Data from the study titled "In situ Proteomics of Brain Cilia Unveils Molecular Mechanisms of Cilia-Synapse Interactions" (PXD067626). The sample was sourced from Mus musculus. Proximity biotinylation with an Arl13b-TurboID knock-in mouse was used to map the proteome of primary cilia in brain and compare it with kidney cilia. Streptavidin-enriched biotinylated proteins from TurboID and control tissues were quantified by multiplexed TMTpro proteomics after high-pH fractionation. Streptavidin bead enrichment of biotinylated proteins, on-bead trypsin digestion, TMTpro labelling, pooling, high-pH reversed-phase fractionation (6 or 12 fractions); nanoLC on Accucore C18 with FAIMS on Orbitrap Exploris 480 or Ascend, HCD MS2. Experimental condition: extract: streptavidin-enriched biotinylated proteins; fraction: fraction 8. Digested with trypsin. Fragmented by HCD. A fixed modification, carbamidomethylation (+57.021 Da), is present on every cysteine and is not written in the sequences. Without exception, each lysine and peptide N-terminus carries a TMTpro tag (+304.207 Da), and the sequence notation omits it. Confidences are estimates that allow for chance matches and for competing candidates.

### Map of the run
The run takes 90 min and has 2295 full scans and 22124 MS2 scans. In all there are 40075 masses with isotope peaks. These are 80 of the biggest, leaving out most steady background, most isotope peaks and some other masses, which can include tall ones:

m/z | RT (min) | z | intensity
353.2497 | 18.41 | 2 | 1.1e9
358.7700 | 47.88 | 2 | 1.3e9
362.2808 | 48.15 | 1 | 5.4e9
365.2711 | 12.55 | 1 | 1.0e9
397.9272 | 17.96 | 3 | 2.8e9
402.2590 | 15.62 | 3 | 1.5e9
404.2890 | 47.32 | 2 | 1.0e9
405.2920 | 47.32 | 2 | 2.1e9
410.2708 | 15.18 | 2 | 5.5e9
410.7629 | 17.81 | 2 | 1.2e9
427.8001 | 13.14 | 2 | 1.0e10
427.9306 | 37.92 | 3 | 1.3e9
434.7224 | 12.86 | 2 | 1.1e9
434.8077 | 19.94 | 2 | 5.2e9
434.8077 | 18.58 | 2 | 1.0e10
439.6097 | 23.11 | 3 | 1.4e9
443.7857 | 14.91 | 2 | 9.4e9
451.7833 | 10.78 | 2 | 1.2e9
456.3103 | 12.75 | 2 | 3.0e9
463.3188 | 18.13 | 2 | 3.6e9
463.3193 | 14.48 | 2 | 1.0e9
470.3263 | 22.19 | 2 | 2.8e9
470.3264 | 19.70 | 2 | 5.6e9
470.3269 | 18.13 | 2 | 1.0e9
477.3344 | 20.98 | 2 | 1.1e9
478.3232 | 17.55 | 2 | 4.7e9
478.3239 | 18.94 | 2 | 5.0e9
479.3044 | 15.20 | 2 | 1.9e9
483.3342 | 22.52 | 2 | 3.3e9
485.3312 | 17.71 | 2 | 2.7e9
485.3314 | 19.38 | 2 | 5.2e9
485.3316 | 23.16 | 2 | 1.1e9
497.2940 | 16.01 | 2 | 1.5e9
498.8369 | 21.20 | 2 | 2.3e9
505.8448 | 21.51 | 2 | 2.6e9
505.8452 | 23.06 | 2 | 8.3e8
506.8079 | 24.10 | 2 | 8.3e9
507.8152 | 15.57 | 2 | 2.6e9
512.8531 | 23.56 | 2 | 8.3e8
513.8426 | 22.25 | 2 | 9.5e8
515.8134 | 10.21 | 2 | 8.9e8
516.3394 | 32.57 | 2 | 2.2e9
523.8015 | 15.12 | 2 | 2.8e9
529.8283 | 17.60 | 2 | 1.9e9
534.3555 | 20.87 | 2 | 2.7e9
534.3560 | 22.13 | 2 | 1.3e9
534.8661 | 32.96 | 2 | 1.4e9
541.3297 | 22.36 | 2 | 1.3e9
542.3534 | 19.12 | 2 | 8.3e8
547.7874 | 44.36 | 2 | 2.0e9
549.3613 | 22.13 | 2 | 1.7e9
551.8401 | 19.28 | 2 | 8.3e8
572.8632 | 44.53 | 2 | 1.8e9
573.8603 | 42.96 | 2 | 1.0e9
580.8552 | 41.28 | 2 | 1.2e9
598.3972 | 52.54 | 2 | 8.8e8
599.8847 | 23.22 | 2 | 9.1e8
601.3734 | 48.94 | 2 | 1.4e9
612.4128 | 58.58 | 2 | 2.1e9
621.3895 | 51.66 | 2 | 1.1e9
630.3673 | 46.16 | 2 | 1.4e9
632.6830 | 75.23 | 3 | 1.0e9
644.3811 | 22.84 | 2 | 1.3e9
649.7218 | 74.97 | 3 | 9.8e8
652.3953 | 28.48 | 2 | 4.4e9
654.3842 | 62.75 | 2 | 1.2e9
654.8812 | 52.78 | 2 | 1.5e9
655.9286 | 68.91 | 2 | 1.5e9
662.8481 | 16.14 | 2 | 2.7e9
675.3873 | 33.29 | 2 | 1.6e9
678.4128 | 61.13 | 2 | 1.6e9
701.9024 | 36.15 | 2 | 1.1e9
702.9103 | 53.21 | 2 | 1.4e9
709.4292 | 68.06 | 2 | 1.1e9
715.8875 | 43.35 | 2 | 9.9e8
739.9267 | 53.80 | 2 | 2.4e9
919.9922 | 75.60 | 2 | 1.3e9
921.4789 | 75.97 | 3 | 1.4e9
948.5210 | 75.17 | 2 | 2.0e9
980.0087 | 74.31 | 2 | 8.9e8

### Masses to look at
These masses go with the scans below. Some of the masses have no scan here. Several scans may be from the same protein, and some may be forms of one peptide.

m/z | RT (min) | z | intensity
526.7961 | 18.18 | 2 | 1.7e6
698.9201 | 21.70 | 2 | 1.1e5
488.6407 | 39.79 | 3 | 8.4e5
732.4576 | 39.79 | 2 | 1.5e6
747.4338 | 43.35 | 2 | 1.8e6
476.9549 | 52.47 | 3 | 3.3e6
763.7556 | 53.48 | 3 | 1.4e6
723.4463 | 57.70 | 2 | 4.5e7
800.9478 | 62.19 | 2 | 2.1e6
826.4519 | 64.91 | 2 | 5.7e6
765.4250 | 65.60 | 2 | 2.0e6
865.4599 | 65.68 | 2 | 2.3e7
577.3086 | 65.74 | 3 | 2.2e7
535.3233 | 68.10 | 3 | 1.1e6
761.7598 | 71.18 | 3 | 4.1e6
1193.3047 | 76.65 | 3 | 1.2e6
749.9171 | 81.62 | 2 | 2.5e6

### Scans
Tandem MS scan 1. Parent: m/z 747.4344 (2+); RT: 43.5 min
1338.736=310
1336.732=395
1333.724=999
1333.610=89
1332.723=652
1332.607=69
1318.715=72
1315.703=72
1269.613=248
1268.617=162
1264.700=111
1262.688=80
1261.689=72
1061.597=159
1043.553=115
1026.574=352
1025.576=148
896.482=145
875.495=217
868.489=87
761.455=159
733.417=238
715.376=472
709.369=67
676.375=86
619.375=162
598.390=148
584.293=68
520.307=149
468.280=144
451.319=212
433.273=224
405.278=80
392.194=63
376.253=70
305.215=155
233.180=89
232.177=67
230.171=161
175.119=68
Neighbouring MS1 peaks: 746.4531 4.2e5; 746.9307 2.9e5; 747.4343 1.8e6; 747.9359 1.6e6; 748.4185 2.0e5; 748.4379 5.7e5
Fragment annotation:
mz,ion
451.32,y1
598.39,y2
761.46,y3
875.50,y4
1061.60,y6
433.27,b1
520.31,b2
619.38,b3
733.42,b4
896.48,b5
1043.55,b6
405.28,a1
868.49,a5
305.22,tag ion
Leading candidate: QSVNYFK
Reliability: firm, 99%
From: Syndetin (Vps50, Q8CI71) (or a close relative)

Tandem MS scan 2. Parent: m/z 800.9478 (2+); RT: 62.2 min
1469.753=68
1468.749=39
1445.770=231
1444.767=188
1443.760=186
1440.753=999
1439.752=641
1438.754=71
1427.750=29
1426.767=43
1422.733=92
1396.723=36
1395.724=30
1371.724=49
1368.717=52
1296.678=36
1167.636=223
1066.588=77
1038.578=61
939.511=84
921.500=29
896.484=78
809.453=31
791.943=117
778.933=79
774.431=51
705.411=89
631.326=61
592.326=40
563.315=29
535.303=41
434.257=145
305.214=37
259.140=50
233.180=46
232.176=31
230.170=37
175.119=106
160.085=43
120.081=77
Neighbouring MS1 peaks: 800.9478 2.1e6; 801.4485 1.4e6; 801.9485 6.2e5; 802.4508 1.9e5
Fragment annotation:
mz,ion
175.12,y1
563.32,y5
809.45,y7
896.48,y8
1066.59,y10
1167.64,y11
434.26,b1
535.30,b2
592.33,b3
705.41,b4
939.51,b6
1038.58,b7
1426.77,b11
259.14,y2-NH3
774.43,b5-H2O
921.50,b6-H2O
791.94,p-H2O^2
120.08,immonium F
305.21,tag ion
Leading candidate: ETGISFVTSVTR
Reliability: firm, 99%
From: Dedicator of cytokinesis protein 3 (Dock3, Q8CIQ7)

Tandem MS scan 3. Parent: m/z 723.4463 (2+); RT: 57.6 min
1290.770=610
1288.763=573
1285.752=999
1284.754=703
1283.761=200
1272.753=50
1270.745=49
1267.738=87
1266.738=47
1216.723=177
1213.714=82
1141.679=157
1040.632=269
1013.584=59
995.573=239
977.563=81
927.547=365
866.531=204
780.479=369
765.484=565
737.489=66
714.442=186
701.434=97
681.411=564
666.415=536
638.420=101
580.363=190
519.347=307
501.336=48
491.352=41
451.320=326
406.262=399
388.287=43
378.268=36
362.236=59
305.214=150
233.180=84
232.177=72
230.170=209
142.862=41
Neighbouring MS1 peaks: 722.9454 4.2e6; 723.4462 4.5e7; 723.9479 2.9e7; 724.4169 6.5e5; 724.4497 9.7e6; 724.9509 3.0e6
Fragment annotation:
mz,ion
451.32,y1
580.36,y2
681.41,y3
780.48,y4
927.55,y5
1040.63,y6
406.26,b1
519.35,b2
666.42,b3
765.48,b4
866.53,b5
995.57,b6
501.34,b2-H2O
977.56,b6-H2O
378.27,a1
491.35,a2
638.42,a3
737.49,a4
714.44,p-H2O^2
305.21,tag ion
Leading candidate: TLFVTEK
Reliability: firm, 99%
From: Sideroflexin-5 (Sfxn5, Q925N0)

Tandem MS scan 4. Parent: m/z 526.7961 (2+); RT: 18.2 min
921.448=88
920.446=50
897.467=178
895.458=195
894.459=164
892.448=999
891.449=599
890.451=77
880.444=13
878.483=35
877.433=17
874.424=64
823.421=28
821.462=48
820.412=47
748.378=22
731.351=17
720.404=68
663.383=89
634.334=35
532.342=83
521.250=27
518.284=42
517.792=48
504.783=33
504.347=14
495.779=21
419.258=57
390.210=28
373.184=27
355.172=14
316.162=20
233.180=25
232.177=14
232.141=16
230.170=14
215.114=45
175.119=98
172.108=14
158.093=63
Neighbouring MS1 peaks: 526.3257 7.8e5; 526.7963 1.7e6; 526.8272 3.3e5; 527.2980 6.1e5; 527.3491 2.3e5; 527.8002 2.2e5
Fragment annotation:
mz,ion
175.12,y1
232.14,y2
390.21,y4
521.25,y5
634.33,y6
419.26,b1
532.34,b2
663.38,b3
720.40,b4
158.09,y1-NH3
215.11,y2-NH3
316.16,y3-NH3
373.18,y4-NH3
504.35,a2
517.79,p-H2O^2
518.28,p-NH3^2
Leading candidate: NLMGTGR
Reliability: firm, 99%
From: Dedicator of cytokinesis protein 3 (Dock3, Q8CIQ7)

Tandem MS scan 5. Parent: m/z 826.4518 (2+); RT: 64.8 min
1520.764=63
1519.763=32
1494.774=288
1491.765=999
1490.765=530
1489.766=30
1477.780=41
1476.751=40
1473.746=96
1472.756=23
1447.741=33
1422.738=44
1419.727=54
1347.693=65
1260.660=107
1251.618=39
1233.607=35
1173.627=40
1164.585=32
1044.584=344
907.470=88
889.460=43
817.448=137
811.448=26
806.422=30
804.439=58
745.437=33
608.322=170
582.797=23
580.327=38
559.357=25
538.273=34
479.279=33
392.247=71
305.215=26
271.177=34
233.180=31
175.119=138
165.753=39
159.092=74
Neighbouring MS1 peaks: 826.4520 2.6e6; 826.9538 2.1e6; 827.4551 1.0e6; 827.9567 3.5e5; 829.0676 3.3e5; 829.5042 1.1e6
Fragment annotation:
mz,ion
175.12,y1
559.36,y5
745.44,y6
1044.58,y9
1173.63,y10
1260.66,y11
392.25,b1
479.28,b2
608.32,b3
806.42,b5
907.47,b6
1164.59,b8
1251.62,b9
1477.78,b11
271.18,y2-NH3
889.46,b6-H2O
1233.61,b9-H2O
580.33,a3
817.45,p-H2O^2
159.09,immonium W
305.22,tag ion
Leading candidate: SSEPTTWASIIR
Reliability: firm, 99%
From: Focal adhesion kinase 1 (Ptk2, P34152)

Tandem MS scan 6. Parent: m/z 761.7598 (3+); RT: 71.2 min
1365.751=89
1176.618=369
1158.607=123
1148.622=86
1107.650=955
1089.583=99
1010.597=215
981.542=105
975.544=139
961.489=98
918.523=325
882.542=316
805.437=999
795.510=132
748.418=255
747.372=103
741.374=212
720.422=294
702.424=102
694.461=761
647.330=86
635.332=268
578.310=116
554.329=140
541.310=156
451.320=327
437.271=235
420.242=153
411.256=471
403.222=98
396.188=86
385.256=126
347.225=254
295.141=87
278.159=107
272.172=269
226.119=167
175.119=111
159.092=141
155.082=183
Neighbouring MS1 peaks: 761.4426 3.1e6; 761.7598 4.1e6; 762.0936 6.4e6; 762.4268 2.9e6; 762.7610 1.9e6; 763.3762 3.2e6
Fragment annotation:
mz,ion
175.12,y1
272.17,y2
385.26,y3
694.46,y6
795.51,y7
882.54,y8
1010.60,y10
1107.65,y11
554.33,y11^2
1365.75,y15
420.24,b1
578.31,b3
635.33,b4
748.42,b5
805.44,b6
918.52,b7
975.54,b8
1089.58,b10
1176.62,b11
1158.61,b11-H2O
720.42,a5
1148.62,a11
155.08,internal-PG
226.12,internal-PGA
Leading candidate: DGTGLGLGGGSPGASTPVLLPR
Reliability: firm, 99%
From: FHF complex subunit HOOK-interacting protein 1B (Fhip1b, Q3U2I3)

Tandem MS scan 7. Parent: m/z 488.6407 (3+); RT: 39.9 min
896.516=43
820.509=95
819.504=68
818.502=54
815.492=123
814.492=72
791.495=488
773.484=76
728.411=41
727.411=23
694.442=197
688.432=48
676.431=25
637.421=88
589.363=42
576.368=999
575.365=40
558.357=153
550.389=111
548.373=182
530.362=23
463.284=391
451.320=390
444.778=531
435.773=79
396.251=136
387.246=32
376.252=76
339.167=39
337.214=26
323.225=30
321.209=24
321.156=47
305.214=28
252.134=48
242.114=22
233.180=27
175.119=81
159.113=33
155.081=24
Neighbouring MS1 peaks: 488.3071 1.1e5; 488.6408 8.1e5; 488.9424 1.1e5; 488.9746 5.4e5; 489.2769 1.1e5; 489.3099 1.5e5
Fragment annotation:
mz,ion
451.32,y1
550.39,y2
637.42,y3
694.44,y4
791.50,y5
396.25,y5^2
444.78,y6^2
376.25,b1
463.28,b2
576.37,b3
676.43,y4-H2O
773.48,y5-H2O
387.25,y5-H2O^2
435.77,y6-H2O^2
558.36,b3-H2O
896.52,b7-H2O
548.37,a3
155.08,internal-PG
242.11,internal-PGS
252.13,internal-PPG
339.17,internal-PPGS
305.21,tag ion
Leading candidate: ASLPPGSVK
Reliability: firm, 99%
From: Dedicator of cytokinesis protein 3 (Dock3, Q8CIQ7)

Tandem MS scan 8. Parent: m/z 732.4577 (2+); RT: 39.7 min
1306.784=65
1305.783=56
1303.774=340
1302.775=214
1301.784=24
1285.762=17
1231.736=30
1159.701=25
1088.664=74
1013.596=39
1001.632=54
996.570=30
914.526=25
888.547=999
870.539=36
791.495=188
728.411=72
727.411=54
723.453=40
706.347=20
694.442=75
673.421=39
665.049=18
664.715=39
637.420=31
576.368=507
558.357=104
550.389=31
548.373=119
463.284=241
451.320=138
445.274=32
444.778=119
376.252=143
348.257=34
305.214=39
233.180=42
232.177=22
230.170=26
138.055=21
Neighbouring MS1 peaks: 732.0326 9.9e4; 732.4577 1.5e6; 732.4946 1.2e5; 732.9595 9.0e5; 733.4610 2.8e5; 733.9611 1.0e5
The same neutral mass as scan 7, in a different charge state and at about the same time. The peaks in common include that scan's b2, b3, y1, y2, y3, y4, y5 and y6^2.
Fragment annotation:
mz,ion
451.32,y1
550.39,y2
637.42,y3
694.44,y4
791.50,y5
888.55,y6
444.78,y6^2
1001.63,y7
1088.66,y8
376.25,b1
463.28,b2
576.37,b3
673.42,b4
914.53,b7
1013.60,b8
870.54,y6-H2O
445.27,b2-H2O
558.36,b3-H2O
348.26,a1
548.37,a3
723.45,p-H2O^2
305.21,tag ion
Leading candidate: ASLPPGSVK
Reliability: firm, 99%
From: Dedicator of cytokinesis protein 3 (Dock3, Q8CIQ7)

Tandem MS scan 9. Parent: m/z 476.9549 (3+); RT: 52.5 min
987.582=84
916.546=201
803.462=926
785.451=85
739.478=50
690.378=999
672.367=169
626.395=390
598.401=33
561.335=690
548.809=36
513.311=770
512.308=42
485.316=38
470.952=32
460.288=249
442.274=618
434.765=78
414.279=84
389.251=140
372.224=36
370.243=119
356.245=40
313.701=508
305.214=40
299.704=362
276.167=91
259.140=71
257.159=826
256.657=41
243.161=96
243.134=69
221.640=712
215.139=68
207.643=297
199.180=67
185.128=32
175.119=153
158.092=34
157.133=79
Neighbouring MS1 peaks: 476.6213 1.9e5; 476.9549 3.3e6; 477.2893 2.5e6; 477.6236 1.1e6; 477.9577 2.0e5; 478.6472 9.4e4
Fragment annotation:
mz,ion
175.12,y1
276.17,y2
389.25,y3
460.29,y4
561.34,y5
690.38,y6
803.46,y7
916.55,y8
987.58,y9
442.27,b1
221.64,b1^2
513.31,b2
257.16,b2^2
626.40,b3
313.70,b3^2
739.48,b4
370.24,b4^2
434.77,b5^2
158.09,y1-NH3
259.14,y2-NH3
372.22,y3-NH3
672.37,y6-H2O
785.45,y7-H2O
414.28,a1
485.32,a2
598.40,a3
470.95,p-H2O^3
157.13,internal-AL-CO
185.13,internal-AL
215.14,internal-LT
243.13,internal-LE
305.21,tag ion
Leading candidate: HALLETALTR
Reliability: firm, 99%
From: Sideroflexin-5 (Sfxn5, Q925N0)

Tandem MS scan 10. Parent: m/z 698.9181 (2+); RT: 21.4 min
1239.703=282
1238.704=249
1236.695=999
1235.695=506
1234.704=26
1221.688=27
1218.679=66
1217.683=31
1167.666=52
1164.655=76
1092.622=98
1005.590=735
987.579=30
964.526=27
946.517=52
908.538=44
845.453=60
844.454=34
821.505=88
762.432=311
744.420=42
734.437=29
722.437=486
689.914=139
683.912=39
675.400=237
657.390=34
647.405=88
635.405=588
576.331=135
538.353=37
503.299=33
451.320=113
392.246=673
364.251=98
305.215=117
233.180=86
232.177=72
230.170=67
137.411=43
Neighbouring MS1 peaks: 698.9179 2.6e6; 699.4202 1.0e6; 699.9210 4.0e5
Fragment annotation:
mz,ion
451.32,y1
538.35,y2
635.41,y3
722.44,y4
821.51,y5
908.54,y6
1005.59,y7
503.30,y7^2
392.25,b1
576.33,b3
675.40,b4
762.43,b5
946.52,b7
987.58,y7-H2O
657.39,b4-H2O
744.42,b5-H2O
364.25,a1
647.41,a4
734.44,a5
689.91,p-H2O^2
305.22,tag ion
Leading candidate: SPSVSPSK
Reliability: firm, 99%
From: Syndetin (Vps50, Q8CI71)

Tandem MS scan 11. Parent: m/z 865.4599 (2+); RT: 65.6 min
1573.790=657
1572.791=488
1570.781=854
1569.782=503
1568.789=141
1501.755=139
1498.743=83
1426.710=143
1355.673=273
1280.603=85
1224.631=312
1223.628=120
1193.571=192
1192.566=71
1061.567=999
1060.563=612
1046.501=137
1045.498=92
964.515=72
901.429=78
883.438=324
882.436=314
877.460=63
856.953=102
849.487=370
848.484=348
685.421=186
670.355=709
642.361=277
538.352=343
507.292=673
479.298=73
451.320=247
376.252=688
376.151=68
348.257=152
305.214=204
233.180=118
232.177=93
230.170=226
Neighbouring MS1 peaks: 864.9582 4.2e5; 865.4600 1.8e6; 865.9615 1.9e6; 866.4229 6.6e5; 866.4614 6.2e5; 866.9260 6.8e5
Fragment annotation:
mz,ion
451.32,y1
538.35,y2
685.42,y3
848.48,y4
1060.56,y6
1223.63,y7
376.25,b1
507.29,b2
670.36,b3
882.44,b5
1045.50,b6
1192.57,b7
348.26,a1
479.30,a2
642.36,a3
856.95,p-NH3^2
376.15,internal-YPD
305.21,tag ion
849.49,y4 iso1
883.44,b5 iso1
Leading candidate: AMYPDYFSK
Reliability: firm, 99%
From: NADH dehydrogenase [ubiquinone] 1 beta subcomplex subunit 9 (Ndufb9, Q9CQJ8)

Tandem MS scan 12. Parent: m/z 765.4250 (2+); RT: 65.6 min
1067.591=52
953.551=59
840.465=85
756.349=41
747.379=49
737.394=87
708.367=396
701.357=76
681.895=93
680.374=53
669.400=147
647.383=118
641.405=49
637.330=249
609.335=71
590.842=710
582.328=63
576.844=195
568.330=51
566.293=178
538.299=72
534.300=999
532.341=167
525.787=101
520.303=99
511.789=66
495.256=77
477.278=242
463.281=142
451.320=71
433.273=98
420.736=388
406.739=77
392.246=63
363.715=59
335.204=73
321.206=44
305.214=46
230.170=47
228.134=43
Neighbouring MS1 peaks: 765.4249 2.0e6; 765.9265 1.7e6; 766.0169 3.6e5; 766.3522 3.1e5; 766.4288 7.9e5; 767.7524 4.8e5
Fragment annotation:
mz,ion
433.27,b1
532.34,b2
669.40,b3
840.47,b5
420.74,b5^2
953.55,b6
477.28,b6^2
1067.59,b7
534.30,b7^2
590.84,b8^2
647.38,b9^2
525.79,b7-NH3^2
582.33,b8-NH3^2
681.90,b10-H2O^2
641.41,a3
228.13,internal-NI
305.21,tag ion
Leading candidate: QVHGNINLLSM
Reliability: firm, 99%
From: Dedicator of cytokinesis protein 3 (Dock3, Q8CIQ7)

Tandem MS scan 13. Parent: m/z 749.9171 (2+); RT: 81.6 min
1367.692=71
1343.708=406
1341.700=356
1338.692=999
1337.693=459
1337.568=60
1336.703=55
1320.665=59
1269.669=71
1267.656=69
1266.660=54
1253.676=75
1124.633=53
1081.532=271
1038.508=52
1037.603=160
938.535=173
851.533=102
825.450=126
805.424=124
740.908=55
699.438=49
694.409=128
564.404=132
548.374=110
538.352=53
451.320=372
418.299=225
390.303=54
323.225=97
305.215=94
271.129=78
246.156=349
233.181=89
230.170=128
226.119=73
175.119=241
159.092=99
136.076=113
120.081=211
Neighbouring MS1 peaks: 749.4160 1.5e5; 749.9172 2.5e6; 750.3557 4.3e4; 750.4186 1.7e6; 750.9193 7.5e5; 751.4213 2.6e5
Fragment annotation:
mz,ion
175.12,y1
246.16,y2
805.42,y7
1081.53,y9
418.30,b1
694.41,b3
825.45,b4
938.54,b5
1037.60,b6
1124.63,b7
1253.68,b8
390.30,a1
740.91,p-H2O^2
120.08,immonium F
305.22,tag ion
Leading candidate: LFEMLVSEAR
Reliability: firm, 99%
From: FHF complex subunit HOOK-interacting protein 1B (Fhip1b, Q3U2I3)

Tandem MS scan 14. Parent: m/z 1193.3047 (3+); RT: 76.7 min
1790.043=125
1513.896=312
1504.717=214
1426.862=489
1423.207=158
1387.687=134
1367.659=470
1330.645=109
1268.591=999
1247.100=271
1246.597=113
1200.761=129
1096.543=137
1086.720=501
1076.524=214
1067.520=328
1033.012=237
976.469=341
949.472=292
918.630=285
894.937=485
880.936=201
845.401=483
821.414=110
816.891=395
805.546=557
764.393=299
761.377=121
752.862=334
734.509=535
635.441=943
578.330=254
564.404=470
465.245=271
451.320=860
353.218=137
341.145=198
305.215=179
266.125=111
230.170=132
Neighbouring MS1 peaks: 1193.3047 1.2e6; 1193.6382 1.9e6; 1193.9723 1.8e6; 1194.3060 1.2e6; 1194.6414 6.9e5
Fragment annotation:
mz,ion
451.32,y1
564.40,y2
635.44,y3
734.51,y4
805.55,y5
918.63,y6
1086.72,y8
1200.76,y9
1426.86,y11
1513.90,y12
1790.04,y14
465.25,b1
578.33,b2
764.39,b4
821.41,b5
949.47,b6
1096.54,b7
1268.59,b9
1367.66,b10
1504.72,b11
752.86,b11^2
816.89,b12^2
845.40,b13^2
894.94,b14^2
976.47,b15^2
1033.01,b16^2
1076.52,b17^2
1246.60,b20^2
1330.65,b22^2
1067.52,b17-H2O^2
266.13,internal-HQ
341.15,internal-PEN
353.22,internal-PALA
305.22,tag ion
1247.10,b20^2 iso1
Leading candidate: CIGEGQFGDVHQGVYLSPENPALAVAIK
Reliability: firm, 99%
From: Focal adhesion kinase 1 (Ptk2, P34152)

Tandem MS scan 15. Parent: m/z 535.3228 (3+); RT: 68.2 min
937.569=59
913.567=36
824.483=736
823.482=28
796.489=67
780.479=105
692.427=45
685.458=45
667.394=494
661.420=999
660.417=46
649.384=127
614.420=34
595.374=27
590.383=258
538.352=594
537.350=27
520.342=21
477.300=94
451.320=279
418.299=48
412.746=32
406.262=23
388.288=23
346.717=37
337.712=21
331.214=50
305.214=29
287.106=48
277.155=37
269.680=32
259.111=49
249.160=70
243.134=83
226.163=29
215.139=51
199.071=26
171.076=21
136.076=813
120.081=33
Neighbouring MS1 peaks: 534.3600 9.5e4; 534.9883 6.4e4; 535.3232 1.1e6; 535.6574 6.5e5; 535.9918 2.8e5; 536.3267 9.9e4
Fragment annotation:
mz,ion
451.32,y1
226.16,y1^2
538.35,y2
269.68,y2^2
667.39,y3
780.48,y4
406.26,b1
477.30,b2
590.38,b3
661.42,b4
824.48,b5
937.57,b6
520.34,y2-H2O
649.38,y3-H2O
796.49,a5
215.14,internal-LE-CO
243.13,internal-LE
249.16,internal-YL-CO
277.16,internal-YL
136.08,immonium Y
305.21,tag ion
Leading candidate: TALAYLESK
Reliability: firm, 99%
From: Focal adhesion kinase 1 (Ptk2, P34152)

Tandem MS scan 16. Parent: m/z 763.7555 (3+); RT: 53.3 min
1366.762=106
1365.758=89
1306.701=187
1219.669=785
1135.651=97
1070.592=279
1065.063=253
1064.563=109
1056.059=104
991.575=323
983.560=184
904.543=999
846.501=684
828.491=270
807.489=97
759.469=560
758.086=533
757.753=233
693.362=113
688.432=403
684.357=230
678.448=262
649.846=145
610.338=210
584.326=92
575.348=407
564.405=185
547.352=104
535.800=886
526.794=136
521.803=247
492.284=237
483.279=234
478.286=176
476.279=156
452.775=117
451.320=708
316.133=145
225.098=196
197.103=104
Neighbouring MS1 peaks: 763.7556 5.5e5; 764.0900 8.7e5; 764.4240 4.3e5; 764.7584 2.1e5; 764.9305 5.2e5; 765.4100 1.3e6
Fragment annotation:
mz,ion
451.32,y1
564.41,y2
678.45,y3
807.49,y4
904.54,y5
452.78,y5^2
991.58,y6
1219.67,y8
610.34,y8^2
1306.70,y9
476.28,b2
575.35,b3
688.43,b4
759.47,b5
846.50,b6
983.56,b7
492.28,b7^2
1070.59,b8
535.80,b8^2
584.33,b9^2
649.85,b10^2
693.36,b11^2
828.49,b6-H2O
483.28,b7-H2O^2
526.79,b8-H2O^2
684.36,b11-H2O^2
547.35,a3
757.75,p-H2O^3
758.09,p-NH3^3
197.10,internal-SH-CO
225.10,internal-SH
316.13,internal-SPM
Leading candidate: GNVLASHSPMSPENIK
Reliability: firm, 99%
From: Dedicator of cytokinesis protein 3 (Dock3, Q8CIQ7)

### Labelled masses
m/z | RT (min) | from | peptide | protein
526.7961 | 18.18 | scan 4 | NLMGTGR | Dock3
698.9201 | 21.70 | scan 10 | SPSVSPSK | Vps50
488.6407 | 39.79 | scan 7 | ASLPPGSVK | Dock3
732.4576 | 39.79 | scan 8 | ASLPPGSVK | Dock3
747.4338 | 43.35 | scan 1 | QSVNYFK | Vps50 (or a close relative)
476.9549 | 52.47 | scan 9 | HALLETALTR | Sfxn5
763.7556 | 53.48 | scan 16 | GNVLASHSPMSPENIK | Dock3
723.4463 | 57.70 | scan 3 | TLFVTEK | Sfxn5
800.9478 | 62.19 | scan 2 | ETGISFVTSVTR | Dock3
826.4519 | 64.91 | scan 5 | SSEPTTWASIIR | Ptk2
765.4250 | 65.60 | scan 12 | QVHGNINLLSM | Dock3
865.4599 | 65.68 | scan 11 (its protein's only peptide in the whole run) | AMYPDYFSK | Ndufb9 (rests on one peptide)
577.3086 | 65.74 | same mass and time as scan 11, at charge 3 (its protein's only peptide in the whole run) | AMYPDYFSK | Ndufb9 (rests on one peptide)
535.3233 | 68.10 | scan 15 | TALAYLESK | Ptk2
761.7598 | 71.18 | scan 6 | DGTGLGLGGGSPGASTPVLLPR | Fhip1b
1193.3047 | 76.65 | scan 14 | CIGEGQFGDVHQGVYLSPENPALAVAIK | Ptk2
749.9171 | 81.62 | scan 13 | LFEMLVSEAR | Fhip1b

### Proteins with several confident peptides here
- Scans 1 and 10: 2 peptides of Syndetin (Vps50, Q8CI71). These scans cover residues 444-450 and 494-501 of its 964 residues. 1 of the peptides could also come from a close relative.
- Scans 2, 4, 7, 8, 12 and 16: 5 peptides of Dedicator of cytokinesis protein 3 (Dock3, Q8CIQ7). These scans cover residues 1181-1192, 1529-1539, 1645-1660, 1669-1675 and 2004-2012 of its 2027 residues.
- Scans 3 and 9: 2 peptides of Sideroflexin-5 (Sfxn5, Q925N0). These scans cover residues 54-60 and 249-258 of its 342 residues.
- Scans 5, 14 and 15: 3 peptides of Focal adhesion kinase 1 (Ptk2, P34152). These scans cover residues 46-57, 427-454 and 532-540 of its 1052 residues.
- Scans 6 and 13: 2 peptides of FHF complex subunit HOOK-interacting protein 1B (Fhip1b, Q3U2I3). These scans cover residues 133-142 and 890-911 of its 975 residues.